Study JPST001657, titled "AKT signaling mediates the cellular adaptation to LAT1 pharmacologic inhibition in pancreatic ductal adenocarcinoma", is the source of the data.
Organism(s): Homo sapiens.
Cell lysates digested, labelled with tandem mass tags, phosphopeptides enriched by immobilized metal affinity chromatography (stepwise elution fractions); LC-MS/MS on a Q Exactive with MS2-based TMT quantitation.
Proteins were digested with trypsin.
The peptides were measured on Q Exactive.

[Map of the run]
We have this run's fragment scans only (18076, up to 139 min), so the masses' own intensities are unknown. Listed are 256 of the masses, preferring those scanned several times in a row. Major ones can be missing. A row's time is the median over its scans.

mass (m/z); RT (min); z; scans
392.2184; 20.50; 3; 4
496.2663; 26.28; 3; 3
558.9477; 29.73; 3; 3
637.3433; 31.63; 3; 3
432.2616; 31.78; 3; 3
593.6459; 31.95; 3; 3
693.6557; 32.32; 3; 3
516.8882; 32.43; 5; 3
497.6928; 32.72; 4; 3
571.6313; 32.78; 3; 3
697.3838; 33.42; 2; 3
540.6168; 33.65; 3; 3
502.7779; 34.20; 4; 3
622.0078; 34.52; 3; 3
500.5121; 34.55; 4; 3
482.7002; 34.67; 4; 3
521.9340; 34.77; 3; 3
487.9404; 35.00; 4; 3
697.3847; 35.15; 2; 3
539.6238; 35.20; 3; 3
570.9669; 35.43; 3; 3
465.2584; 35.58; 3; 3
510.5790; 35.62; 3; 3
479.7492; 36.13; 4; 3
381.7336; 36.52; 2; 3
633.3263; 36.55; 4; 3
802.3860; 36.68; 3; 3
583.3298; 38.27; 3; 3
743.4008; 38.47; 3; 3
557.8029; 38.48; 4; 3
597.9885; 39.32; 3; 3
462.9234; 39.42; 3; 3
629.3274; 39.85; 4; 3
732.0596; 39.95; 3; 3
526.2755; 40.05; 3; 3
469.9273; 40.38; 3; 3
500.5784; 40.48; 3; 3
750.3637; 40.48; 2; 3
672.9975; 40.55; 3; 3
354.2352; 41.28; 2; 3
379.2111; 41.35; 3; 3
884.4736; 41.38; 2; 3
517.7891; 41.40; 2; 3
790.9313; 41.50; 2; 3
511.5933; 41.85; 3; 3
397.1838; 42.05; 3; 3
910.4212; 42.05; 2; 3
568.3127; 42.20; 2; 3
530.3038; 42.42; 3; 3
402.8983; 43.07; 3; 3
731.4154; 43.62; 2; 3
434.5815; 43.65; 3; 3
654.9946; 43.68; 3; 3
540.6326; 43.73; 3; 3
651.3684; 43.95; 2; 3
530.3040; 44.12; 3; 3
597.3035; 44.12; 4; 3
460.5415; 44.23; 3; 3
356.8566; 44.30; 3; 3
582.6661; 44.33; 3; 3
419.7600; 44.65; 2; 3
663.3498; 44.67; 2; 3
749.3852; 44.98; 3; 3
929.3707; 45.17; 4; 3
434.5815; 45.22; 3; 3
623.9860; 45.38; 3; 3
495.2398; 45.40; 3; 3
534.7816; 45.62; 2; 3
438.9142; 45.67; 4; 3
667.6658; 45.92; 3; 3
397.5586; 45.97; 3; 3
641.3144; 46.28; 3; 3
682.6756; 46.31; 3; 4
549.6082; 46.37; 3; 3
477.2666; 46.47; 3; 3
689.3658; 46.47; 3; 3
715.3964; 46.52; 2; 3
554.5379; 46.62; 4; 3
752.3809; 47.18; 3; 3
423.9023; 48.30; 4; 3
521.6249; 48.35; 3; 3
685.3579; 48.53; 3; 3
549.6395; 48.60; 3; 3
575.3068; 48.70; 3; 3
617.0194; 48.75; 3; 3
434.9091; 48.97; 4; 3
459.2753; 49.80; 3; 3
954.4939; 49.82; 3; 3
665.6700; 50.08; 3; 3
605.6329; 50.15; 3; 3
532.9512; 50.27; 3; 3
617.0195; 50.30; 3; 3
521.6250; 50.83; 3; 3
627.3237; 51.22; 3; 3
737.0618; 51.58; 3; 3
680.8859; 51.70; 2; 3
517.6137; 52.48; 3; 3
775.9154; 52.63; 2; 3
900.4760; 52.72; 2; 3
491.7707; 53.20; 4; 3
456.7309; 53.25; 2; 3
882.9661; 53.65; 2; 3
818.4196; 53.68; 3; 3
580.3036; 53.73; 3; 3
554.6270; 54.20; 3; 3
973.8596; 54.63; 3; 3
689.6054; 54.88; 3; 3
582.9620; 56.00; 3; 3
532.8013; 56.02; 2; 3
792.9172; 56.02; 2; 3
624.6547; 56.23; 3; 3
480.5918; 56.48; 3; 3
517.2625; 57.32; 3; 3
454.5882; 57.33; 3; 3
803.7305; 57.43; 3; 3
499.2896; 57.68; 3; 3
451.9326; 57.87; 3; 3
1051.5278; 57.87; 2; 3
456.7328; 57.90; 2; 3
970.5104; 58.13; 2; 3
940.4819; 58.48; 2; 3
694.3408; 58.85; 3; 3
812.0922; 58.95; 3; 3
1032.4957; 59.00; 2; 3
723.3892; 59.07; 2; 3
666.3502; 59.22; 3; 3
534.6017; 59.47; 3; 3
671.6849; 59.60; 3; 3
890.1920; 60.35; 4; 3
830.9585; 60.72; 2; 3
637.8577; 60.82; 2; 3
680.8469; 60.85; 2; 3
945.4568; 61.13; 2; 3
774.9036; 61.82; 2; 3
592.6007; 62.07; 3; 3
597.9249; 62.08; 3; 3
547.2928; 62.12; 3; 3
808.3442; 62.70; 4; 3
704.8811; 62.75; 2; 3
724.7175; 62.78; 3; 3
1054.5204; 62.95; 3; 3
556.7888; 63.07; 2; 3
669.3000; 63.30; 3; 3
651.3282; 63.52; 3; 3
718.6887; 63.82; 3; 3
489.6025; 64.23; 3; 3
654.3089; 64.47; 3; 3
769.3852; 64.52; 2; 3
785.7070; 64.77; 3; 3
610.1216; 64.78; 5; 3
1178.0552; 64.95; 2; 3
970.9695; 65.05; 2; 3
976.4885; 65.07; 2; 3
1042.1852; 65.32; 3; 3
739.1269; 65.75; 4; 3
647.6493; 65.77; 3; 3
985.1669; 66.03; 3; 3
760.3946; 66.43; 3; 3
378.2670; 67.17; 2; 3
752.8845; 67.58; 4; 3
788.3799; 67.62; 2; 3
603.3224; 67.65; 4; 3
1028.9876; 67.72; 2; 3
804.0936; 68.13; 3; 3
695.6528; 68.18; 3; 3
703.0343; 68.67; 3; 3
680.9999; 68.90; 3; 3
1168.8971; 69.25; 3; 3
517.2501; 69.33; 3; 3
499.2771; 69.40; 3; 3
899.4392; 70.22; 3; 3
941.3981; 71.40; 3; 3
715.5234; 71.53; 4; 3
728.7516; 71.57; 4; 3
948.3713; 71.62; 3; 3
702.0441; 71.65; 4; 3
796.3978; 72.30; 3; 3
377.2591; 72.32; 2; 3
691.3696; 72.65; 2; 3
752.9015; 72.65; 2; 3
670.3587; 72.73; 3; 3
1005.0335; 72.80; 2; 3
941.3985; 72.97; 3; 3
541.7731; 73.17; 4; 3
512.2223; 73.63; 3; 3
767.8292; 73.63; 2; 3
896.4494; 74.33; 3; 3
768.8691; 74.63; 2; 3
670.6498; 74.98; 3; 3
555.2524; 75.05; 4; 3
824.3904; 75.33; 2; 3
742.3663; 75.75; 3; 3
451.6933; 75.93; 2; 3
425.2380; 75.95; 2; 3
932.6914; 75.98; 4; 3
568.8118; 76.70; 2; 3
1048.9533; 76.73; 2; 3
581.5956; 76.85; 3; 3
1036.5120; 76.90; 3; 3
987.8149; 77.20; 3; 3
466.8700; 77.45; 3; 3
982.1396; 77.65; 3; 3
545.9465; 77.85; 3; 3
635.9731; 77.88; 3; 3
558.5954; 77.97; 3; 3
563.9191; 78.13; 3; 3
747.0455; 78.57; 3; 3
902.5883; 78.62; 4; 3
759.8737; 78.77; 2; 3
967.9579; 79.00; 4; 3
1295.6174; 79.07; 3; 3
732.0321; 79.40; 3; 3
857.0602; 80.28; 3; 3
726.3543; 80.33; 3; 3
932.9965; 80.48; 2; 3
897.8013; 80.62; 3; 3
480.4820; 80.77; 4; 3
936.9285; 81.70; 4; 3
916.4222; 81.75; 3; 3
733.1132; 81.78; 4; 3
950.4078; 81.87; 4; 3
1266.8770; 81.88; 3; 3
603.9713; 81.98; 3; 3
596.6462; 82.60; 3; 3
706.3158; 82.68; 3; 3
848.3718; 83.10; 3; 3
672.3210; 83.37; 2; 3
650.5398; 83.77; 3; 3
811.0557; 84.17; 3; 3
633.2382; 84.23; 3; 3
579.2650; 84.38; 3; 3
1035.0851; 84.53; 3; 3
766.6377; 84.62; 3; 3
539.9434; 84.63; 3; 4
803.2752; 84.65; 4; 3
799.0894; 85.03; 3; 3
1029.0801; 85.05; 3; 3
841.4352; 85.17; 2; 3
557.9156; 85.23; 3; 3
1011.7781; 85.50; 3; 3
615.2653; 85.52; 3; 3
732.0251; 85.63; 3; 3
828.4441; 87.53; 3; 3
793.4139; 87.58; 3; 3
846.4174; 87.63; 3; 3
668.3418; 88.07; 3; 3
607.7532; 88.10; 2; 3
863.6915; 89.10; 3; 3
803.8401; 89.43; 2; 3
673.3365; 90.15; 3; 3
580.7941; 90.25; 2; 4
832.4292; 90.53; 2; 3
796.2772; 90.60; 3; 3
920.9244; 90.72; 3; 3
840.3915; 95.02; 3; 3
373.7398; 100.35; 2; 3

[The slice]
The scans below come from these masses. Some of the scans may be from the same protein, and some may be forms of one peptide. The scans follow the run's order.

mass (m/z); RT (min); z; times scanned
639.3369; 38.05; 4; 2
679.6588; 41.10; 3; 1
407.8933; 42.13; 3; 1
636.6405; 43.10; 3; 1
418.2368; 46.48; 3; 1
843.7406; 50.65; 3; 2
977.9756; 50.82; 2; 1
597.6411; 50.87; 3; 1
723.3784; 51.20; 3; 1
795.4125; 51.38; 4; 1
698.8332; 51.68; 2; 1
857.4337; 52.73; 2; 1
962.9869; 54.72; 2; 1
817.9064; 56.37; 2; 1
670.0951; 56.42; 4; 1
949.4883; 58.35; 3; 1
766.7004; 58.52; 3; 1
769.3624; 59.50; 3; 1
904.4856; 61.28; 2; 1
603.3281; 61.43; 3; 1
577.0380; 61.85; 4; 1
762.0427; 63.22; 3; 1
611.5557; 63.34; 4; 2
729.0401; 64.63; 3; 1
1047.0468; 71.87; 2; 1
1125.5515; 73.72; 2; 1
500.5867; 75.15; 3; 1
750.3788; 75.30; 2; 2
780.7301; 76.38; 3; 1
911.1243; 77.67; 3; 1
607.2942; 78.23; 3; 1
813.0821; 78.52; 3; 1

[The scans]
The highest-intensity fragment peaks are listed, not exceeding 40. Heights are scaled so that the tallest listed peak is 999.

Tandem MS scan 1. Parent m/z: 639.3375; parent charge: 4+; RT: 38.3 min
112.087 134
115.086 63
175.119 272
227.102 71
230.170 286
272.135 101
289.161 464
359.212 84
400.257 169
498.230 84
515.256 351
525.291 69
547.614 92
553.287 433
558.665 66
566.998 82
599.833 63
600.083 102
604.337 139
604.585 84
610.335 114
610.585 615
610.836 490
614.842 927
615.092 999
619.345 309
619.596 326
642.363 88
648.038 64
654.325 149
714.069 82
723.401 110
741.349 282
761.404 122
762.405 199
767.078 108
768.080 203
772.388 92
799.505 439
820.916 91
Peptide call: [+229.1629]-EK[+229.1629]T[+79.9663]PPRPQGQRPEPENR (confidence 90%)
Source protein: E3 ubiquitin-protein ligase RNF185 (RNF185, Q96GF1)
Fragment assignments: {"precursor-H3PO4 4+ iso1": 615.092, "precursor-H3PO4 4+": 614.842, "y_2": 289.161, "b_3-H3PO4": 799.505, "y_14 3+": 553.287, "y_4": 515.256, "cleaved tag": 230.170, "y_6": 741.349, "y_1": 175.119, "b_3-H3PO4 2+": 400.257, "y_11 2+": 654.325, "immonium R-NH3": 112.087, "y_2-NH3": 272.135, "y_13-NH3 2+": 772.388, "b_1": 359.212, "y_4-NH3": 498.230, "PE internal": 227.102}

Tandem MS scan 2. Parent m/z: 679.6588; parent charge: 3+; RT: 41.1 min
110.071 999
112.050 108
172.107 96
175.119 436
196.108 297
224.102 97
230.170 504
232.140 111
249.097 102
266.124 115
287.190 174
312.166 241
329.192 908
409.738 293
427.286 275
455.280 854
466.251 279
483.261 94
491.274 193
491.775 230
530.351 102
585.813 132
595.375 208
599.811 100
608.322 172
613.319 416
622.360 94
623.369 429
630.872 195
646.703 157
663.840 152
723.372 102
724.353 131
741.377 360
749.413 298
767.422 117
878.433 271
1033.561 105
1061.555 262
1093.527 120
Peptide call: [+229.1629]-GPAPAGSPS[+79.9663]QHQFHPGR (confidence 55%) or [+229.1629]-GPAPAGS[+79.9663]PSQHQFHPGR (confidence 40%)
Source protein: Terminal nucleotidyltransferase 4A (TENT4A, Q5XG87)
Fragment assignments for the first candidate: {"immonium H": 110.071, "y_3": 329.192, "b_3": 455.280, "cleaved tag": 230.170, "y_1": 175.119, "b_5": 623.369, "y_5": 613.319, "y_6": 741.377, "b_7-H2O": 749.413, "y_4": 466.251, "a_3": 427.286, "y_7": 878.433, "b_10-H3PO4": 1061.555, "y_3-NH3": 312.166, "a_5": 595.375, "b_1": 287.190, "b_12-H3PO4 2+": 663.840, "y_6-NH3": 724.353, "b_7": 767.422, "QH internal": 266.124, "y_2": 232.140, "b_11-H3PO4 2+": 599.811}

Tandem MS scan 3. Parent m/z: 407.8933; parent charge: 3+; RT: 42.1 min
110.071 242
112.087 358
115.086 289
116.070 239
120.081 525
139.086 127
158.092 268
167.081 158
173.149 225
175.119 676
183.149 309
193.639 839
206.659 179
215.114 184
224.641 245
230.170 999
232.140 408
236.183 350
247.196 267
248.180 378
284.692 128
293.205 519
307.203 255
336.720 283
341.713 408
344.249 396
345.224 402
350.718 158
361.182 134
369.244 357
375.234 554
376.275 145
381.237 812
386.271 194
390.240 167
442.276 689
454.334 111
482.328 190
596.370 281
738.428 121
Peptide call: [+229.1629]-RLNS[+79.9663]PIGR (confidence 99%)
Source protein: DNA-directed RNA polymerase II subunit RPB2 (POLR2B, P30876)
Fragment assignments: {"cleaved tag": 230.170, "b_1 2+": 193.639, "y_4": 442.276, "y_1": 175.119, "precursor-H3PO4 3+": 375.234, "y_2": 232.140, "b_4-H3PO4 2+": 341.713, "y_3": 345.224, "immonium R-NH3": 112.087, "b_3-NH3": 596.370, "y_1-NH3": 158.092, "b_3 2+": 307.203, "b_1": 386.271, "b_2-NH3": 482.328, "y_2-NH3": 215.114, "b_5-H3PO4 2+": 390.240, "y_7-H3PO4": 738.428}

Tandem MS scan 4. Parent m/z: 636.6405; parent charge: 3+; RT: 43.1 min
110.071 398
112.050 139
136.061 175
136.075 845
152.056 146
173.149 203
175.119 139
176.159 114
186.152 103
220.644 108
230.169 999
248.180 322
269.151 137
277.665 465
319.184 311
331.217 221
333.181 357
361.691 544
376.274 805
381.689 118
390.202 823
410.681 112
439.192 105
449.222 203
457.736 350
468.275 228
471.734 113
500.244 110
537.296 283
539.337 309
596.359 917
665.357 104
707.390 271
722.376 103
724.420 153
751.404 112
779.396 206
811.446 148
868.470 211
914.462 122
Peptide call: [+229.1629]-THS[+79.9663]QGGYGSQGYK[+229.1629] (confidence 99%)
Source protein: Phenylalanine--tRNA ligase alpha subunit (FARSA, Q9Y285)
Fragment assignments: {"cleaved tag": 230.169, "y_3": 596.359, "immonium Y": 136.075, "b_6-H3PO4 2+": 390.202, "y_1": 376.274, "b_5-H3PO4 2+": 361.691, "immonium H": 110.071, "b_4-H3PO4 2+": 333.181, "y_2": 539.337, "b_3-H3PO4": 537.296, "y_4-NH3": 707.390, "b_2": 468.275, "b_1": 331.217, "y_6": 868.470, "b_6-H3PO4": 779.396, "y_4": 724.420, "y_5": 811.446, "b_3-H3PO4 2+": 269.151, "b_7-H3PO4 2+": 471.734, "b_5 2+": 410.681, "b_8-H3PO4 2+": 500.244, "b_6 2+": 439.192, "b_4-H3PO4": 665.357, "b_5-H3PO4": 722.376}

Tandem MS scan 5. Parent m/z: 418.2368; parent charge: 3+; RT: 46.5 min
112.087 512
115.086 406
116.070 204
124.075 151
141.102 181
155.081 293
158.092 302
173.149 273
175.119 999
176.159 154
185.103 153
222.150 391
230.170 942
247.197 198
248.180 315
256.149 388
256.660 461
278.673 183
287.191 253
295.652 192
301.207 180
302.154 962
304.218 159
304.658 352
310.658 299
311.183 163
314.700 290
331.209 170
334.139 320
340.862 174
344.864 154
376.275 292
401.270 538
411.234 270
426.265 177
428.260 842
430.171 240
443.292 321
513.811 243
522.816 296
Peptide call: no confident match

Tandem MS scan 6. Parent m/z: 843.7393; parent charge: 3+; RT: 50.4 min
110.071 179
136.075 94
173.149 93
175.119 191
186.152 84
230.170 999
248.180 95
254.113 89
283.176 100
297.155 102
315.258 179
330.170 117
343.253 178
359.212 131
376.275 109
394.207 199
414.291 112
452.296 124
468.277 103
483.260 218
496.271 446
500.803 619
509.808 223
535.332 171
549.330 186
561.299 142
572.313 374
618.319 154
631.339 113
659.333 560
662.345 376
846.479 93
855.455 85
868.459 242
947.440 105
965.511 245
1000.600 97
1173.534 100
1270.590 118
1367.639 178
Peptide call: [+229.1629]-EHYPVSS[+79.9663]PSSPSPPAQPGGVSR (confidence 35%) or [+229.1629]-EHYPVSSPSSPS[+79.9663]PPAQPGGVSR (confidence 25%) or [+229.1629]-EHYPVSSPSS[+79.9663]PSPPAQPGGVSR (confidence 10%) or [+229.1629]-EHYPVS[+79.9663]SPSSPSPPAQPGGVSR (confidence 10%)
Source protein: Ankyrin repeat domain-containing protein 17 (ANKRD17, O75179)
Fragment assignments for the first candidate: {"cleaved tag": 230.170, "b_3": 659.333, "b_2": 496.271, "y_6": 572.313, "y_10": 965.511, "y_9": 868.459, "y_10 2+": 483.260, "PPAQ internal": 394.207, "y_1": 175.119, "immonium H": 110.071, "b_1": 359.212, "b_3 2+": 330.170, "a_3": 631.339, "a_2": 468.277, "PAQ internal": 297.155, "immonium Y": 136.075, "b_5": 855.455}

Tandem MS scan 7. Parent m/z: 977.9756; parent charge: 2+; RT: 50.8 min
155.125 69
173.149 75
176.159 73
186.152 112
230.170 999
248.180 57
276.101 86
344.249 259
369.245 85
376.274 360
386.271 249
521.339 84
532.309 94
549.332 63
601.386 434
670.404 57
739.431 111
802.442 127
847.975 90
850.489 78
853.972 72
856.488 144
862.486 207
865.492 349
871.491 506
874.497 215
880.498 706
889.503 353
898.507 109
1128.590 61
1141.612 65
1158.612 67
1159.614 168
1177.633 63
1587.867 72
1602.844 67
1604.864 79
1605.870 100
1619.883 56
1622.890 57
Peptide call: [+229.1629]-RYPSS[+79.9663]ISSS[+79.9663]PQK[+229.1629] (confidence 35%) or [+229.1629]-RYPS[+79.9663]SISSS[+79.9663]PQK[+229.1629] (confidence 25%) or [+229.1629]-RYPSSISS[+79.9663]S[+79.9663]PQK[+229.1629] (confidence 15%) or [+229.1629]-RYPSSIS[+79.9663]SS[+79.9663]PQK[+229.1629] (confidence 10%)
Source protein: Ubiquitin-associated protein 2-like (UBAP2L, Q14157)
Fragment assignments for the first candidate: {"cleaved tag": 230.170, "y_3": 601.386, "y_1": 376.274, "b_1": 386.271, "b_5-H3PO4": 802.442, "b_2-NH3": 532.309, "a_2": 521.339, "b_2": 549.332, "y_4-H3PO4": 670.404}

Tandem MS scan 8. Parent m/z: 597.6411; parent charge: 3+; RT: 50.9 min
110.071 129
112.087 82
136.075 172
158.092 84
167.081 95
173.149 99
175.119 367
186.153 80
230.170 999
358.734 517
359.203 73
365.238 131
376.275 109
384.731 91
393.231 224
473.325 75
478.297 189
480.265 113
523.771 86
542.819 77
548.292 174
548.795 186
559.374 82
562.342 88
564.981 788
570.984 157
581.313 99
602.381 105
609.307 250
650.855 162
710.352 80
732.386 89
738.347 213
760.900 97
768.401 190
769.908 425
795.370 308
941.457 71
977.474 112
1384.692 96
Peptide call: [+229.1629]-YSEEGLS[+79.9663]PSK[+229.1629]R (confidence 99%)
Source protein: Bromodomain adjacent to zinc finger domain protein 2A (BAZ2A, Q9UIF9)
Fragment assignments: {"cleaved tag": 230.170, "precursor-H3PO4 3+": 564.981, "y_4 2+": 358.734, "y_1": 175.119, "b_5": 795.370, "b_3": 609.307, "b_1": 393.231, "b_4": 738.347, "y_7-H3PO4 2+": 478.297, "immonium Y": 136.075, "y_10-H3PO4 2+": 650.855, "a_1": 365.238, "b_2": 480.265, "b_7-H3PO4": 977.474, "y_3-NH3": 602.381, "a_3": 581.313, "y_1-NH3": 158.092, "immonium R-NH3": 112.087, "a_4": 710.352, "y_8-H3PO4 2+": 542.819}

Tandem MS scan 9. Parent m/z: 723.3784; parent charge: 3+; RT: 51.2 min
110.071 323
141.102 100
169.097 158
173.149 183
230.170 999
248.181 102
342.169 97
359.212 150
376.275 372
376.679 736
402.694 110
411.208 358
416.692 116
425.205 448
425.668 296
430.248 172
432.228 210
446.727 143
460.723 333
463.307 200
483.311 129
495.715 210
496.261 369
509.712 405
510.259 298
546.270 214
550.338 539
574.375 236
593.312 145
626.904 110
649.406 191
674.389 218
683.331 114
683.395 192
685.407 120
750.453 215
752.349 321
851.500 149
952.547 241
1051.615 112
Peptide call: [+229.1629]-SDNHS[+79.9663]PAVVTTTVSSK[+229.1629] (confidence 99%)
Source protein: Ankyrin repeat domain-containing protein 17 (ANKRD17, O75179)
Fragment assignments: {"cleaved tag": 230.170, "b_5-H3PO4 2+": 376.679, "y_3": 550.338, "b_6-H3PO4 2+": 425.205, "b_7 2+": 509.712, "y_1": 376.275, "b_7-H3PO4 2+": 460.723, "immonium H": 110.071, "b_5-H3PO4": 752.349, "b_8-H3PO4 2+": 510.259, "b_5 2+": 425.668, "y_7": 952.547, "y_5": 750.453, "b_3": 546.270, "b_2": 432.228, "y_2": 463.307, "y_4": 649.406, "PA internal": 169.097, "y_6": 851.500, "b_4": 683.331, "y_8": 1051.615, "PA-CO internal": 141.102, "b_4 2+": 342.169}

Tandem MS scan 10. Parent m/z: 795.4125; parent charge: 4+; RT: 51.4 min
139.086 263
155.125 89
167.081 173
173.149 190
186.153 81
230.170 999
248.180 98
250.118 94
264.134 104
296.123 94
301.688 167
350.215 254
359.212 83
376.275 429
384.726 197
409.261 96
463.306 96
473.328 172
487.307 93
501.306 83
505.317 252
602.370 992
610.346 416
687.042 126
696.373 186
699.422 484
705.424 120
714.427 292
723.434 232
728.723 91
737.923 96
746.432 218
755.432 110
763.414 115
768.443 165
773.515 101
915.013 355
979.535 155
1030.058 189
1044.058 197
Peptide call: [+229.1629]-EK[+229.1629]TPSPK[+229.1629]EEDEEPES[+79.9663]PPEK[+229.1629] (confidence 99%)
Source protein: Nuclear ubiquitous casein and cyclin-dependent kinase substrate 1 (NUCKS1, Q9H1E3)
Fragment assignments: {"cleaved tag": 230.170, "y_3": 602.370, "y_4": 699.422, "y_1": 376.275, "b_10 3+": 610.346, "b_10 2+": 915.013, "y_4 2+": 350.215, "y_2": 505.317, "y_5-H3PO4 2+": 384.726, "b_12 2+": 1044.058, "b_12 3+": 696.373, "y_3 2+": 301.688, "y_5-H3PO4": 768.443, "b_11 2+": 979.535, "b_3 2+": 409.261, "y_2-H2O": 487.307, "b_13 3+": 728.723, "b_1": 359.212, "b_5 2+": 501.306}

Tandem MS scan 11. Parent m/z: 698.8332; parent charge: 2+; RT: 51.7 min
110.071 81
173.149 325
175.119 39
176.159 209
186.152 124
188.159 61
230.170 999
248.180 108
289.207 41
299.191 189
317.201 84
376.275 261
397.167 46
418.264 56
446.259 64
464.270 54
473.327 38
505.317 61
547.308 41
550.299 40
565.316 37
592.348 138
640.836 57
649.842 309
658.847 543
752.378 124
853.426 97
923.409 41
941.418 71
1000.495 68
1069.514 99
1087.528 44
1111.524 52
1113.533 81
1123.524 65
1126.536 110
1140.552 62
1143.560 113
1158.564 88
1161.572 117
Peptide call: [+229.1629]-S[+79.9663]FTC[+57.0215]SEK[+229.1629] (confidence 98%)
Source protein: Rho guanine nucleotide exchange factor 17 (ARHGEF17, Q96PE2)
Fragment assignments: {"cleaved tag": 230.170, "precursor-H3PO4 2+": 649.842, "y_1": 376.275, "y_3": 592.348, "y_4": 752.378, "y_5": 853.426, "y_6": 1000.495, "b_2-H3PO4": 446.259, "y_2": 505.317, "b_1": 397.167, "b_6-H3PO4": 923.409, "b_3-H3PO4": 547.308}

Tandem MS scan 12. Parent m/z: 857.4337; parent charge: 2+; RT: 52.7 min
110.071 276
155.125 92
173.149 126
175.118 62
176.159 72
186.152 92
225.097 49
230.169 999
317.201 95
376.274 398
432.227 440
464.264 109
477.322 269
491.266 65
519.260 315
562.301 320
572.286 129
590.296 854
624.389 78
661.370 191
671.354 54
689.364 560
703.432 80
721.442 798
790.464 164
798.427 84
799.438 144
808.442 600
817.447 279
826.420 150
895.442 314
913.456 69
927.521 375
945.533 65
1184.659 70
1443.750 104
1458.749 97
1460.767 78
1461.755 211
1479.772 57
Peptide call: [+229.1629]-SDSAVHS[+79.9663]PFTK[+229.1629] (confidence 99%)
Source protein: Ubiquitin-associated protein 2-like (UBAP2L, Q14157)
Fragment assignments: {"cleaved tag": 230.169, "b_4": 590.296, "y_4": 721.442, "precursor-H3PO4 2+": 808.442, "b_5": 689.364, "b_2": 432.227, "y_1": 376.274, "y_6-H3PO4": 927.521, "a_4": 562.301, "b_3": 519.260, "b_7-H3PO4": 895.442, "immonium H": 110.071, "y_2": 477.322, "a_5": 661.370, "y_5-H3PO4": 790.464, "b_6": 826.420, "b_4-H2O": 572.286, "y_6-H3PO4 2+": 464.264, "b_1": 317.201, "a_6": 798.427, "y_4-H2O": 703.432, "y_3": 624.389, "y_9-H3PO4": 1184.659, "a_3": 491.266, "b_5-H2O": 671.354}

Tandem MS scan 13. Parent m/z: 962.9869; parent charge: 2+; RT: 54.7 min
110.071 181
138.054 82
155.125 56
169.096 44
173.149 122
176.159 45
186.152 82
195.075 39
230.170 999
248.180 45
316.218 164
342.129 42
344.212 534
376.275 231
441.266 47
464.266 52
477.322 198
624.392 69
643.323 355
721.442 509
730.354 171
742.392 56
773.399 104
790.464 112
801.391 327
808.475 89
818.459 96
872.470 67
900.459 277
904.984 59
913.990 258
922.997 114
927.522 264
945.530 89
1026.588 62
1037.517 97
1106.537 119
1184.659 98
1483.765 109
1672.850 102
Against scan 12, this peptide measures about 211.11 Da heavier. The peaks in common include that scan's y_1, y_2, y_3 and y_4. Shifted by that mass: that scan's b_2 to 643.323 (b_4 here), b_3 to 730.354 (b_5 here), b_4 to 801.391 (b_6 here), b_5 to 900.459 (b_7 here), b_6 to 1037.517 (b_8 here).
Peptide call: [+229.1629]-NPSDSAVHS[+79.9663]PFTK[+229.1629] (confidence 99%)
Source protein: Ubiquitin-associated protein 2-like (UBAP2L, Q14157)
Fragment assignments: {"cleaved tag": 230.170, "b_1": 344.212, "y_4": 721.442, "b_4": 643.323, "b_6": 801.391, "b_7": 900.459, "y_6-H3PO4": 927.522, "precursor-H3PO4 2+": 913.990, "y_1": 376.275, "y_2": 477.322, "immonium H": 110.071, "b_5": 730.354, "a_1": 316.218, "b_9-H3PO4": 1106.537, "y_5-H3PO4": 790.464, "y_12-H3PO4": 1483.765, "a_6": 773.399, "y_9-H3PO4": 1184.659, "b_8": 1037.517, "y_3": 624.392, "a_7": 872.470, "y_7-H3PO4": 1026.588, "y_12-H3PO4 2+": 742.392, "y_6-H3PO4 2+": 464.266, "b_2": 441.266}

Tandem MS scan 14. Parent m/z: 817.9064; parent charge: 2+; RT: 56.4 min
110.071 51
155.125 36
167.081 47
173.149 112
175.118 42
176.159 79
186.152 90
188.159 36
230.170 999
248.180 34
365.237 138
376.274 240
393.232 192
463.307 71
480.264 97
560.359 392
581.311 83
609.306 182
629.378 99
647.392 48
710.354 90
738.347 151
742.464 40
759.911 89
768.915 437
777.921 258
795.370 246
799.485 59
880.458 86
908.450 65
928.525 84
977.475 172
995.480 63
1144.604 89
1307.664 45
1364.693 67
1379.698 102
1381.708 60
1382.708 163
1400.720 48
Relative to scan 8, the neutral mass is about 156.10 Da lighter. Shared peaks include that scan's b_1, b_2, b_3, b_4 and b_5.
Peptide call: [+229.1629]-YSEEGLS[+79.9663]PSK[+229.1629] (confidence 99%)
Source protein: Bromodomain adjacent to zinc finger domain protein 2A (BAZ2A, Q9UIF9)
Fragment assignments: {"cleaved tag": 230.170, "precursor-H3PO4 2+": 768.915, "y_3": 560.359, "b_5": 795.370, "y_1": 376.274, "b_1": 393.232, "b_3": 609.306, "b_7-H3PO4": 977.475, "b_4": 738.347, "a_1": 365.237, "y_4-H3PO4": 629.378, "b_2": 480.264, "a_4": 710.354, "y_9-H3PO4": 1144.604, "a_6": 880.458, "y_7-H3PO4": 928.525, "a_3": 581.311, "y_2": 463.307, "b_6": 908.450, "y_6-H3PO4": 799.485, "y_5-H3PO4": 742.464}

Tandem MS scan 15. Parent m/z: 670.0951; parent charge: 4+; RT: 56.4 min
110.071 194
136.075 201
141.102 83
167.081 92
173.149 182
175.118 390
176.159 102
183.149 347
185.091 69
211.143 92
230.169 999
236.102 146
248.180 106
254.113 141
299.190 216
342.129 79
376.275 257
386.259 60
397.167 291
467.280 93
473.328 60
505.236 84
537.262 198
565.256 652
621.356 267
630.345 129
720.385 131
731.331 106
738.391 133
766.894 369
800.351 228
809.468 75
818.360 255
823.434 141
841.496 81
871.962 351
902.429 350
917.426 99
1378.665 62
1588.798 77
Peptide call: [+229.1629]-S[+79.9663]PAPSSVPLGSEK[+229.1629]PSNVSQDR (confidence 99%)
Source protein: Ankyrin repeat domain-containing protein 17 (ANKRD17, O75179)
Fragment assignments: {"cleaved tag": 230.169, "b_3": 565.256, "y_1": 175.118, "y_12 2+": 766.894, "y_14 2+": 871.962, "y_8": 902.429, "PL-CO internal": 183.149, "b_1": 397.167, "b_6-H2O": 818.360, "a_3": 537.262, "y_13 2+": 823.434, "y_11 2+": 738.391, "y_9 2+": 630.345, "b_5-H2O": 731.331, "b_7-H2O": 917.426, "b_3-H3PO4": 467.280, "PL internal": 211.143, "PS-H2O internal": 167.081, "y_4": 505.236, "PLGSEK[+229.1629] internal": 841.496, "PS internal": 185.091}

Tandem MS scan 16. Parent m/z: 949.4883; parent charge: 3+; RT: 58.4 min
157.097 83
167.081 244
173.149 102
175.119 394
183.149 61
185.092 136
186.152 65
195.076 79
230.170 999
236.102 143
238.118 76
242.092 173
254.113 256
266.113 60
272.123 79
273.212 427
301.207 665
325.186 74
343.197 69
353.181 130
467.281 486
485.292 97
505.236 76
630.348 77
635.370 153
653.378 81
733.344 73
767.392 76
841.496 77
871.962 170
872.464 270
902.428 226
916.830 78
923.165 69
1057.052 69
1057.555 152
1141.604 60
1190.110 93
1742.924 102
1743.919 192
Peptide call: [+229.1629]-APS[+79.9663]PAPSSVPLGSEK[+229.1629]PSNVSQDR via the M+1 peak (confidence 85%)
Source protein: Ankyrin repeat domain-containing protein 17 (ANKRD17, O75179)
Fragment assignments: {"cleaved tag": 230.170, "b_1": 301.207, "b_3-H3PO4": 467.281, "a_1": 273.212, "y_1": 175.119, "y_14 2+ iso1": 872.464, "PSS-H2O internal": 254.113, "PS-H2O internal": 167.081, "y_8": 902.428, "y_14 iso1": 1743.919, "y_14 2+": 871.962, "b_5-H3PO4": 635.370, "y_18 2+ iso1": 1057.555, "PS internal": 185.092, "PAPS internal": 353.181, "y_14": 1742.924, "PS-CO internal": 157.097, "PSS internal": 272.123, "PLGSEK[+229.1629] internal": 841.496, "y_9 2+": 630.348, "y_4": 505.236, "b_5": 733.344, "y_18 2+": 1057.052}

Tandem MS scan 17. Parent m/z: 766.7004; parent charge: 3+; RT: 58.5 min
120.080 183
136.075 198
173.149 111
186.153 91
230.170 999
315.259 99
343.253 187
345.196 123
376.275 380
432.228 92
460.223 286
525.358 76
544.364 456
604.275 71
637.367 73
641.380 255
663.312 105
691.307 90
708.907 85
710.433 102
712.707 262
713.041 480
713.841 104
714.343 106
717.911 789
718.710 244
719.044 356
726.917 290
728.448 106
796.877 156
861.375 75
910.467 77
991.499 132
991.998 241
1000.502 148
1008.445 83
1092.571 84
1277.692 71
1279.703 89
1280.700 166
Peptide call: [+229.1629]-DDGSSM[+15.9949]S[+79.9663]FYVRPSPAK[+229.1629] (confidence 50%) or [+229.1629]-DDGSSM[+15.9949]SFY[+79.9663]VRPSPAK[+229.1629] (confidence 25%) or [+229.1629]-DDGSSM[+15.9949]SFYVRPS[+79.9663]PAK[+229.1629] (confidence 10%)
Source protein: Telomeric repeat-binding factor 2-interacting protein 1 (TERF2IP, Q9NYB0)
Fragment assignments for the first candidate: {"cleaved tag": 230.170, "y_3": 544.364, "y_1": 376.275, "b_2": 460.223, "immonium Y": 136.075, "immonium F": 120.080, "b_1": 345.196, "y_5": 728.448, "a_5": 663.312, "y_5-H2O": 710.433, "a_2": 432.228, "b_5": 691.307, "b_4": 604.275}

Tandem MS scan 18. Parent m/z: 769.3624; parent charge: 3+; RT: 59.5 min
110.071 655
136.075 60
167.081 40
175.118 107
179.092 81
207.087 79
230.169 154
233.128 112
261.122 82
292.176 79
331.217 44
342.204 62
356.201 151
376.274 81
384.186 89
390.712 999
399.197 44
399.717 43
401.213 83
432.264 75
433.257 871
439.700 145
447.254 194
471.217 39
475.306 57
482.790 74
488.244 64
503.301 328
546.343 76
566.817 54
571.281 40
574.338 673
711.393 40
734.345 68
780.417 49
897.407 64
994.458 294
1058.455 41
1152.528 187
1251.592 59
Peptide call: [+229.1629]-TTAAHS[+79.9663]LVGTPYYM[+15.9949]SPER (confidence 98%)
Source protein: Serine/threonine-protein kinase Nek6 (NEK6, Q9HC98) (or a close relative)
Fragment assignments: {"b_6-H3PO4 2+": 390.712, "b_4": 574.338, "immonium H": 110.071, "b_3": 503.301, "y_8-CH4SO": 994.458, "b_7-H3PO4 2+": 447.254, "y_10-CH4SO": 1152.528, "cleaved tag": 230.169, "b_5 2+": 356.201, "b_6 2+": 439.700, "PY-CO internal": 233.128, "y_1": 175.118, "y_3-NH3": 384.186, "y_3": 401.213, "PY internal": 261.122, "a_4": 546.343, "b_2": 432.264, "y_6-CH4SO": 734.345, "y_4": 488.244, "y_7-CH4SO": 897.407, "immonium Y": 136.075, "y_11-CH4SO": 1251.592, "a_3": 475.306, "b_6-H3PO4": 780.417, "b_1": 331.217, "y_8": 1058.455, "y_5-CH4SO": 571.281, "b_5": 711.393, "y_4-NH3": 471.217}

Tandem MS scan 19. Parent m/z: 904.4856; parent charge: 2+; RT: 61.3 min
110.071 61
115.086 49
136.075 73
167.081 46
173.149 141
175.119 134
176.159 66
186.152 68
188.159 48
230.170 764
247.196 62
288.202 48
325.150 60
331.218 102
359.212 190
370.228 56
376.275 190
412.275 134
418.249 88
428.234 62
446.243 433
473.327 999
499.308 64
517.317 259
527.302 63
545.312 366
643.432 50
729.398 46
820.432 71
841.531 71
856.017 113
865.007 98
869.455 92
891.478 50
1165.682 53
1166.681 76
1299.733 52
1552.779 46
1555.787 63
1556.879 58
Peptide call: [+229.1629]-ESVPSAS[+79.9663]PTGIPK[+229.1629] (confidence 95%)
Source protein: Intermembrane lipid transfer protein VPS13D (VPS13D, Q5THJ4)
Fragment assignments: {"y_2": 473.327, "cleaved tag": 230.170, "b_2": 446.243, "b_3": 545.312, "a_3": 517.317, "y_1": 376.275, "b_1": 359.212, "a_1": 331.218, "b_7-H3PO4": 869.455, "a_2": 418.249, "y_10-H3PO4 iso1": 1166.681, "y_6": 841.531, "b_3-H2O": 527.302, "b_2-H2O": 428.234, "y_10-H3PO4": 1165.682, "y_4": 643.432, "b_5": 729.398}

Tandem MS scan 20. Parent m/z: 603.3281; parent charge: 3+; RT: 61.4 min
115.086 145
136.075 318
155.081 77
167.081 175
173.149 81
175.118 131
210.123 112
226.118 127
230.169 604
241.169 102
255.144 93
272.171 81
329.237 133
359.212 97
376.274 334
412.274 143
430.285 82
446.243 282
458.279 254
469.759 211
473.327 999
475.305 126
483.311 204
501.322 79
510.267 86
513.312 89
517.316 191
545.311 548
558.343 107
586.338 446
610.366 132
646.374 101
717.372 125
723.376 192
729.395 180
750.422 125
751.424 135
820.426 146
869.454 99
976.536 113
Same neutral mass as scan 19, at another charge and at about the same time. Recurring here: that scan's b_1, b_2, b_3, b_5, y_1 and y_2.
Peptide call: [+229.1629]-ESVPSAS[+79.9663]PTGIPK[+229.1629] (confidence 85%) or [+229.1629]-ESVPSASPT[+79.9663]GIPK[+229.1629] (confidence 10%)
Source protein: Intermembrane lipid transfer protein VPS13D (VPS13D, Q5THJ4)
Fragment assignments for the first candidate: {"y_2": 473.327, "cleaved tag": 230.169, "b_3": 545.311, "y_1": 376.274, "b_2": 446.243, "a_3": 517.316, "b_5": 729.395, "b_7-H3PO4": 869.454, "b_1": 359.212}

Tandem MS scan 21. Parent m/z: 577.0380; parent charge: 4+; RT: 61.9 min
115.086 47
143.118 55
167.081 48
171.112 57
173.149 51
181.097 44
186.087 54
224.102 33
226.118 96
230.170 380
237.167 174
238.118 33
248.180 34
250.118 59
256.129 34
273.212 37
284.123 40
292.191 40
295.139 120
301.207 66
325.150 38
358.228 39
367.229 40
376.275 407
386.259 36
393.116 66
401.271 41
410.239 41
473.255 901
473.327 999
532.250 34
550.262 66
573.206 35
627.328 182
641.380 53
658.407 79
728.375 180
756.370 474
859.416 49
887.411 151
Peptide call: [+229.1629]-AGDPGEMPQS[+79.9663]PTGLGQPK[+229.1629] (confidence 85%) or [+229.1629]-AGDPGEMPQSPT[+79.9663]GLGQPK[+229.1629] (confidence 10%)
Source protein: Bromodomain adjacent to zinc finger domain protein 2A (BAZ2A, Q9UIF9)
Fragment assignments for the first candidate: {"y_2": 473.327, "b_3": 473.255, "b_6": 756.370, "y_1": 376.275, "cleaved tag": 230.170, "b_5": 627.328, "a_6": 728.375, "y_2 2+": 237.167, "b_7": 887.411, "PQ internal": 226.118, "y_4": 658.407, "b_1": 301.207, "PQS[+79.9663] internal": 393.116, "GL internal": 171.112, "GL-CO internal": 143.118, "GQ internal": 186.087, "y_4-NH3": 641.380, "y_14-H2O 2+": 859.416, "PGE internal": 284.123, "b_2": 358.228, "a_1": 273.212, "PTG internal": 256.129, "PTG-H2O internal": 238.118}

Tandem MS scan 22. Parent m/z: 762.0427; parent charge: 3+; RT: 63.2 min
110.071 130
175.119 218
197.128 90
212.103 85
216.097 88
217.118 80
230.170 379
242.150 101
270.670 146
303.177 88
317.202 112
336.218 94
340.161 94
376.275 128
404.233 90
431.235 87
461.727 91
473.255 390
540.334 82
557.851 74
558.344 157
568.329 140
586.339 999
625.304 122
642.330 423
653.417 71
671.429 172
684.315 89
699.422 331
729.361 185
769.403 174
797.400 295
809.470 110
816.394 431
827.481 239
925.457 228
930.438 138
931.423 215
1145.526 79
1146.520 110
Peptide call: [+229.1629]-SSS[+79.9663]LIQLTSQNSSPNQQR (confidence 95%)
Source protein: Cleavage and polyadenylation specificity factor subunit 4 (CPSF4, O95639)
Fragment assignments: {"b_4-H3PO4": 586.339, "y_7": 816.394, "y_5": 642.330, "b_3-H3PO4": 473.255, "cleaved tag": 230.170, "b_5-H3PO4": 699.422, "b_5": 797.400, "b_6-H3PO4": 827.481, "b_6": 925.457, "y_1": 175.119, "y_6": 729.361, "a_5": 769.403, "y_8": 930.438, "y_5-NH3": 625.304, "b_1": 317.202, "IQ internal": 242.150, "PNQ internal": 340.161, "b_2": 404.233, "b_4": 684.315, "y_2": 303.177, "SQ internal": 216.097, "y_3": 431.235, "PN internal": 212.103, "y_10": 1145.526}

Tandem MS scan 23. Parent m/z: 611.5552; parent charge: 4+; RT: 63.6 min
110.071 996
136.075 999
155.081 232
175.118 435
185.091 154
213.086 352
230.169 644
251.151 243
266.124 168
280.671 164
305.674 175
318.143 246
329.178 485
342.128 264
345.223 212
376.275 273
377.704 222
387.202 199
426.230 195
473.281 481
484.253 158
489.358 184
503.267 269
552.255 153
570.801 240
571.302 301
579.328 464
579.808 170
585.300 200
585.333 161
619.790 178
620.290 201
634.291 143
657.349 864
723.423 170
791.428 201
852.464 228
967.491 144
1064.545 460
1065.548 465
Peptide call: [+229.1629]-DRSS[+79.9663]PPPGYIPDELHQVAR (confidence 90%) or [+229.1629]-DRS[+79.9663]SPPPGYIPDELHQVAR (confidence 5%)
Source protein: Mitogen-activated protein kinase kinase kinase 2 (MAP3K2, Q9Y2U5)
Fragment assignments for the first candidate: {"immonium Y": 136.075, "immonium H": 110.071, "b_4-H3PO4": 657.349, "cleaved tag": 230.169, "b_4-H3PO4 2+": 329.178, "y_4": 473.281, "y_9 iso1": 1065.548, "y_9": 1064.545, "y_1": 175.118, "PD internal": 213.086, "b_3-NH3": 571.302, "b_8-H3PO4 2+": 503.267, "PDE internal": 342.128, "PGY internal": 318.143, "b_2 2+": 251.151, "PG internal": 155.081, "y_7": 852.464, "b_5-H3PO4 2+": 377.704, "y_3": 345.223, "b_6-H3PO4 2+": 426.230, "y_5 2+": 305.674, "y_6": 723.423, "HQ internal": 266.124, "y_8 2+": 484.253, "PD-CO internal": 185.091, "b_8 2+": 552.255, "y_8": 967.491}

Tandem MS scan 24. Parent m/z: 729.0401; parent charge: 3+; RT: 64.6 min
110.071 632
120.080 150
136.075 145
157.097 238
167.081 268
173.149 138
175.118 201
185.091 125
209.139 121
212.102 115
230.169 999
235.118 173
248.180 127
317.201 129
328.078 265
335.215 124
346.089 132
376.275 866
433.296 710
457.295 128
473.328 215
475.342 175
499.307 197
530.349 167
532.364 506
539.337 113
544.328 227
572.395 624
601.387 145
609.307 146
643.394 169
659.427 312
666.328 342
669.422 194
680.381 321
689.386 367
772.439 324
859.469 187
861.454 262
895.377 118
Peptide call: no reliable match

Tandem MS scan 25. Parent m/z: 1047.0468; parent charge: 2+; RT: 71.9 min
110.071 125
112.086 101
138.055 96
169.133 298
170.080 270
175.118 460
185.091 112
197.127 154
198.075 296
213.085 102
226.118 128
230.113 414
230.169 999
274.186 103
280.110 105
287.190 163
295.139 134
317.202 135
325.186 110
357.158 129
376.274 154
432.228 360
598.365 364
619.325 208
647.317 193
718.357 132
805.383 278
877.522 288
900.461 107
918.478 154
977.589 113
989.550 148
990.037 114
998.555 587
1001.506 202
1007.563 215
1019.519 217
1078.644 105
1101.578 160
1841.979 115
Peptide call: [+229.1629]-SDSQASLTVPLS[+79.9663]PQVVR (confidence 99%)
Source protein: Guanine nucleotide exchange protein SMCR8 (SMCR8, Q8TEV9)
Fragment assignments: {"cleaved tag": 230.169, "y_1": 175.118, "y_5": 598.365, "b_2": 432.228, "y_8-H3PO4": 877.522, "b_6": 805.383, "b_8": 1019.519, "a_4": 619.325, "b_8-H2O": 1001.506, "b_4": 647.317, "b_7": 918.478, "b_1": 317.202, "b_5": 718.357, "PQV internal": 325.186, "b_7-H2O": 900.461, "y_2": 274.186, "immonium R-NH3": 112.086}

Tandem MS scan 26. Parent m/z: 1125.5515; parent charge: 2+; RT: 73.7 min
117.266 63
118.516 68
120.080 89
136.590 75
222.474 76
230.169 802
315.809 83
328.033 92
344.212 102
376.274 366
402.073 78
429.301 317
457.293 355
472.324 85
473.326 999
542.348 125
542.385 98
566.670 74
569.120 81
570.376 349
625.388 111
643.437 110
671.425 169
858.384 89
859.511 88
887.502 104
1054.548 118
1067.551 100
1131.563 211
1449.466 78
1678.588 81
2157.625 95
Peptide call: [+229.1629]-GGLLTSEEDSGFSTS[+79.9663]PK[+229.1629] (confidence 95%)
Source protein: Zinc finger protein 148 (ZNF148, Q9UQR1)
Fragment assignments: {"y_2": 473.326, "cleaved tag": 230.169, "y_1": 376.274, "b_3": 457.293, "b_4": 570.376, "a_3": 429.301, "b_9": 1131.563, "b_5": 671.425, "y_3-H3PO4": 542.348, "b_7": 887.502, "b_2": 344.212, "a_4": 542.385, "immonium F": 120.080}

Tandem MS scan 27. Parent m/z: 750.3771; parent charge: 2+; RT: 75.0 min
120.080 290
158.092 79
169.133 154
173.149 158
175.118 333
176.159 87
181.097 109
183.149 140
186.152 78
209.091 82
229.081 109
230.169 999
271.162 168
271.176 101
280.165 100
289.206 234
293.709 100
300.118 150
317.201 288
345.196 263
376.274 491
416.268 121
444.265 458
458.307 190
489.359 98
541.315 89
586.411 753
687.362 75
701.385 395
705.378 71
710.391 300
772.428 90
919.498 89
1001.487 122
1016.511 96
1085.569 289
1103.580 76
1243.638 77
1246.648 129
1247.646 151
Peptide call: [+229.1629]-SPS[+79.9663]FGAGEGLLR (confidence 80%) or [+229.1629]-S[+79.9663]PSFGAGEGLLR (confidence 15%)
Source protein: Rho guanine nucleotide exchange factor 17 (ARHGEF17, Q96PE2)
Fragment assignments for the first candidate: {"cleaved tag": 230.169, "precursor-H3PO4 2+": 701.385, "y_1": 175.118, "immonium F": 120.080, "y_11-H3PO4": 1085.569, "b_1": 317.201, "a_1": 289.206, "y_4": 458.307, "b_9-H3PO4": 1001.487, "y_2-NH3": 271.176, "y_8": 772.428, "y_9": 919.498, "y_1-NH3": 158.092, "b_5-H3PO4": 687.362}

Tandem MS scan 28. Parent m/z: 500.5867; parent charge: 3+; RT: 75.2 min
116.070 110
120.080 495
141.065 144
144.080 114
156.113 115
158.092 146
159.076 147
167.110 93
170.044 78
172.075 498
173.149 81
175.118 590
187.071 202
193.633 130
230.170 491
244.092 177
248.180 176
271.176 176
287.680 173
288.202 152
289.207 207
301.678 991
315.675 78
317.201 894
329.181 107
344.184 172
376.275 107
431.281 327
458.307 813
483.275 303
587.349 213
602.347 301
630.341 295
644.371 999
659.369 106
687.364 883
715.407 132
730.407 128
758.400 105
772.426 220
Peptide call: [+229.1629]-SPS[+79.9663]FGAGEGLLR (confidence 95%)
Source protein: Rho guanine nucleotide exchange factor 17 (ARHGEF17, Q96PE2)
Fragment assignments: {"y_6": 644.371, "b_1": 317.201, "b_5-H3PO4": 687.364, "y_4": 458.307, "y_1": 175.118, "immonium F": 120.080, "cleaved tag": 230.170, "b_3-H3PO4": 483.275, "b_4-H3PO4": 630.341, "y_8": 772.426, "y_5": 587.349, "a_1": 289.207, "GE internal": 187.071, "GEG internal": 244.092, "y_2-NH3": 271.176, "y_2": 288.202, "GE-CO internal": 159.076, "y_1-NH3": 158.092, "y_7": 715.407, "b_6-H3PO4": 758.400}

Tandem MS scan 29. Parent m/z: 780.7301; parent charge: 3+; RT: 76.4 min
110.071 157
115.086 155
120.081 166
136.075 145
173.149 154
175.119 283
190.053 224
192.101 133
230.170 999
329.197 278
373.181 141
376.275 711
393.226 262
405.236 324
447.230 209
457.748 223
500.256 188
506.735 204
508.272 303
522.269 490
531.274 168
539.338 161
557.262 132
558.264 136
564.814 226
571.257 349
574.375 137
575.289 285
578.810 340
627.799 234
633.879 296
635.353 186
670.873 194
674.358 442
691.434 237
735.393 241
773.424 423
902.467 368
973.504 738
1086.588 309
Peptide call: [+229.1629]-TRTS[+79.9663]QEELLAEVVQGQSR (confidence 45%) or [+229.1629]-T[+79.9663]RTSQEELLAEVVQGQSR (confidence 40%) or [+229.1629]-TRT[+79.9663]SQEELLAEVVQGQSR (confidence 15%)
Source protein: Zinc finger CCCH domain-containing protein 14 (ZC3H14, Q6PJT7)
Fragment assignments for the first candidate: {"cleaved tag": 230.170, "y_9": 973.504, "b_7-H3PO4 2+": 522.269, "y_6": 674.358, "y_7": 773.424, "y_8": 902.467, "b_7 2+": 571.257, "b_8-H3PO4 2+": 578.810, "y_10": 1086.588, "y_5": 575.289, "y_1": 175.119, "b_4-H3PO4 2+": 329.197, "b_5-H3PO4 2+": 393.226, "b_11-H3PO4 2+": 735.393, "b_8 2+": 627.799, "b_6-H3PO4 2+": 457.748, "y_4": 447.230, "b_6 2+": 506.735, "b_10-H3PO4 2+": 670.873, "b_9-H3PO4 2+": 635.353, "y_3-NH3": 373.181, "y_5-NH3": 558.264}

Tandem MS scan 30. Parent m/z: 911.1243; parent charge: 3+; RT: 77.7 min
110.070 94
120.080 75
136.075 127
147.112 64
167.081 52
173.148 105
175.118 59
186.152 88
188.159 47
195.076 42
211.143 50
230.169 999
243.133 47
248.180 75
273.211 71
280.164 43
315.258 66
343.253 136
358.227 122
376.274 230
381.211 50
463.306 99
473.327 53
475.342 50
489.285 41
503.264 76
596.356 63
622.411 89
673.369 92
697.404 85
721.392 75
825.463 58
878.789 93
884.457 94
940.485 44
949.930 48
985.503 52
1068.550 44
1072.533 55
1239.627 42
Peptide call: [+229.1629]-QPLEQN[+0.9840]QT[+79.9663]ISPLSTYEESK[+229.1629] (confidence 70%) or [+229.1629]-QPLEQNQTIS[+79.9663]PLSTYEESK[+229.1629] via the M+1 peak (confidence 15%)
Source protein: Zinc finger protein 148 (ZNF148, Q9UQR1)
Fragment assignments for the first candidate: {"cleaved tag": 230.169, "y_1": 376.274, "immonium Y": 136.075, "b_1": 358.227, "y_2": 463.306, "y_5": 884.457, "b_4": 697.404, "y_4": 721.392, "b_5": 825.463, "y_7": 1072.533, "y_6": 985.503, "b_6": 940.485, "b_7": 1068.550}

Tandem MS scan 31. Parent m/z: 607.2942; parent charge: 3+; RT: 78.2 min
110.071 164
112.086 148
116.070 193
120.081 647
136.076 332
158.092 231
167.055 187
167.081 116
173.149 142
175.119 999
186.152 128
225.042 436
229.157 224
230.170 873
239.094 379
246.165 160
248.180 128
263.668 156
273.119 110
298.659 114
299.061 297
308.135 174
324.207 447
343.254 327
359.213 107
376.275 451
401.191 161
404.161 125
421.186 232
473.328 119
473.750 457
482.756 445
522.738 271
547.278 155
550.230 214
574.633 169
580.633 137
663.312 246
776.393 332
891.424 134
Peptide call: [+229.1629]-ARS[+79.9663]GTFDLLEMDR (confidence 85%) or [+229.1629]-ARSGT[+79.9663]FDLLEMDR (confidence 10%)
Source protein: 4'-phosphopantetheine phosphatase (PANK4, Q9NVE7)
Fragment assignments for the first candidate: {"y_1": 175.119, "cleaved tag": 230.170, "immonium F": 120.081, "b_7-H3PO4 2+": 473.750, "y_6": 776.393, "b_7 2+": 522.738, "y_5": 663.312, "y_3": 421.186, "y_1-NH3": 158.092, "b_2 2+": 229.157, "y_4": 550.230, "precursor-H3PO4 3+": 574.633, "b_3-H3PO4 2+": 263.668, "immonium R-NH3": 112.086, "y_7": 891.424, "y_3-NH3": 404.161, "y_2-NH3": 273.119}

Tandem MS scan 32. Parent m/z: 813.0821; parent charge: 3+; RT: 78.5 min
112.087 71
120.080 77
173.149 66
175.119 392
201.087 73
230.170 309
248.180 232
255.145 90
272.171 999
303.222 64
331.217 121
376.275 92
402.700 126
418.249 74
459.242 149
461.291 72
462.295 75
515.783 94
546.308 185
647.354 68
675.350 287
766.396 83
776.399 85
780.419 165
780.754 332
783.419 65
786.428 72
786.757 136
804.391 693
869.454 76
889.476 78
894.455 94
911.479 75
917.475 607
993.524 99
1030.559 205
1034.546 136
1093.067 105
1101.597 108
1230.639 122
Peptide call: [+229.1629]-TSQEELLAEVVQGQSRT[+79.9663]PR (confidence 90%) or [+229.1629]-TSQEELLAEVVQGQS[+79.9663]RTPR (confidence 10%)
Source protein: Zinc finger CCCH domain-containing protein 14 (ZC3H14, Q6PJT7)
Fragment assignments for the first candidate: {"y_2": 272.171, "b_5": 804.391, "b_6": 917.475, "y_1": 175.119, "precursor-H3PO4 3+ iso1": 780.754, "cleaved tag": 230.170, "b_4": 675.350, "b_7": 1030.559, "b_3": 546.308, "precursor-H3PO4 3+": 780.419, "b_17-H3PO4 2+": 1034.546, "b_9": 1230.639, "b_1": 331.217, "b_8": 1101.597, "y_2-NH3": 255.145, "a_5": 776.399, "a_6": 889.476, "y_8-H3PO4": 911.479, "b_2": 418.249, "AE internal": 201.087, "immonium R-NH3": 112.087, "a_4": 647.354, "y_7-H3PO4": 783.419, "a_1": 303.222}

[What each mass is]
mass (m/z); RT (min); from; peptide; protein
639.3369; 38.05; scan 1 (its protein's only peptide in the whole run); [+229.1629]-EK[+229.1629]T[+79.9663]PPRPQGQRPEPENR; RNF185 (rests on one peptide)
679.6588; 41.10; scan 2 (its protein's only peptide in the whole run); [+229.1629]-GPAPAGSPS[+79.9663]QHQFHPGR (site uncertain); TENT4A (rests on one peptide)
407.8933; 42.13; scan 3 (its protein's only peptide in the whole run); [+229.1629]-RLNS[+79.9663]PIGR; POLR2B (rests on one peptide)
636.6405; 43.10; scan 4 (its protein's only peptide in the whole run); [+229.1629]-THS[+79.9663]QGGYGSQGYK[+229.1629]; FARSA (rests on one peptide)
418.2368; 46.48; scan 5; unlabelled; -
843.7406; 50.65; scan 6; [+229.1629]-EHYPVSS[+79.9663]PSSPSPPAQPGGVSR (site uncertain); ANKRD17
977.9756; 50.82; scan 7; [+229.1629]-RYPSS[+79.9663]ISSS[+79.9663]PQK[+229.1629] (site uncertain); UBAP2L
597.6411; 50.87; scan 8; [+229.1629]-YSEEGLS[+79.9663]PSK[+229.1629]R; BAZ2A
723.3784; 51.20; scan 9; [+229.1629]-SDNHS[+79.9663]PAVVTTTVSSK[+229.1629]; ANKRD17
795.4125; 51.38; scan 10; [+229.1629]-EK[+229.1629]TPSPK[+229.1629]EEDEEPES[+79.9663]PPEK[+229.1629]; NUCKS1
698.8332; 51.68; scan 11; [+229.1629]-S[+79.9663]FTC[+57.0215]SEK[+229.1629]; ARHGEF17
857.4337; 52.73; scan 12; [+229.1629]-SDSAVHS[+79.9663]PFTK[+229.1629]; UBAP2L
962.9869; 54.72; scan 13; [+229.1629]-NPSDSAVHS[+79.9663]PFTK[+229.1629]; UBAP2L
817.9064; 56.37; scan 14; [+229.1629]-YSEEGLS[+79.9663]PSK[+229.1629]; BAZ2A
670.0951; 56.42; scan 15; [+229.1629]-S[+79.9663]PAPSSVPLGSEK[+229.1629]PSNVSQDR; ANKRD17
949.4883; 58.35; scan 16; [+229.1629]-APS[+79.9663]PAPSSVPLGSEK[+229.1629]PSNVSQDR via the M+1 peak; ANKRD17
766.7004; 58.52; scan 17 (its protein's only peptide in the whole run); [+229.1629]-DDGSSM[+15.9949]S[+79.9663]FYVRPSPAK[+229.1629] (site uncertain); TERF2IP (rests on one peptide)
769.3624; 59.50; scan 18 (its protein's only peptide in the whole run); [+229.1629]-TTAAHS[+79.9663]LVGTPYYM[+15.9949]SPER; NEK6 (or a close relative) (rests on one peptide)
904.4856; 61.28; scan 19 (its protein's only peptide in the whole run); [+229.1629]-ESVPSAS[+79.9663]PTGIPK[+229.1629]; VPS13D (rests on one peptide)
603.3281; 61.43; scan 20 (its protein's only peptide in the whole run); [+229.1629]-ESVPSAS[+79.9663]PTGIPK[+229.1629] (site uncertain); VPS13D (rests on one peptide)
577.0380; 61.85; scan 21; [+229.1629]-AGDPGEMPQS[+79.9663]PTGLGQPK[+229.1629] (site uncertain); BAZ2A
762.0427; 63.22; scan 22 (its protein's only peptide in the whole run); [+229.1629]-SSS[+79.9663]LIQLTSQNSSPNQQR; CPSF4 (rests on one peptide)
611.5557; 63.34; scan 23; [+229.1629]-DRSS[+79.9663]PPPGYIPDELHQVAR (site uncertain); MAP3K2
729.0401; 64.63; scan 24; unlabelled; -
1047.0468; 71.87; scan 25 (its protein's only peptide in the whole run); [+229.1629]-SDSQASLTVPLS[+79.9663]PQVVR; SMCR8 (rests on one peptide)
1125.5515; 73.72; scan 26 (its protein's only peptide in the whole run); [+229.1629]-GGLLTSEEDSGFSTS[+79.9663]PK[+229.1629]; ZNF148 (rests on one peptide)
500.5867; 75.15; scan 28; [+229.1629]-SPS[+79.9663]FGAGEGLLR; ARHGEF17
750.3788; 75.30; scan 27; [+229.1629]-SPS[+79.9663]FGAGEGLLR (site uncertain); ARHGEF17
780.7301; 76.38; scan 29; [+229.1629]-TRTS[+79.9663]QEELLAEVVQGQSR (site uncertain); ZC3H14
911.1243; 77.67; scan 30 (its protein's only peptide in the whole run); [+229.1629]-QPLEQN[+0.9840]QT[+79.9663]ISPLSTYEESK[+229.1629] (modification uncertain); ZNF148 (rests on one peptide)
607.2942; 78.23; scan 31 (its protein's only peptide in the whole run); [+229.1629]-ARS[+79.9663]GTFDLLEMDR (site uncertain); PANK4 (rests on one peptide)
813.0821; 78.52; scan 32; [+229.1629]-TSQEELLAEVVQGQSRT[+79.9663]PR (site uncertain); ZC3H14

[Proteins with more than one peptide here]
- Scans 6, 9, 15 and 16: 4 peptides of Ankyrin repeat domain-containing protein 17 (ANKRD17, O75179). These scans cover residues 1635-1650, 2036-2057 and 2399-2421 of its 2603 residues.
- Scans 7, 12 and 13: 3 peptides of Ubiquitin-associated protein 2-like (UBAP2L, Q14157). These scans cover residues 408-420 and 601-612 of its 1087 residues.
- Scans 8, 14 and 21: 3 peptides of Bromodomain adjacent to zinc finger domain protein 2A (BAZ2A, Q9UIF9). These scans cover residues 1388-1405 and 1777-1787 of its 1905 residues.
- Scans 11, 27 and 28: 2 peptides of Rho guanine nucleotide exchange factor 17 (ARHGEF17, Q96PE2). These scans cover residues 418-429 and 546-552 of its 2063 residues.
- Scans 26 and 30: 2 peptides of Zinc finger protein 148 (ZNF148, Q9UQR1). These scans cover residues 292-308 and 403-421 of its 794 residues.
- Scans 29 and 32: 2 peptides of Zinc finger CCCH domain-containing protein 14 (ZC3H14, Q6PJT7). These scans cover residues 387-407 of its 736 residues.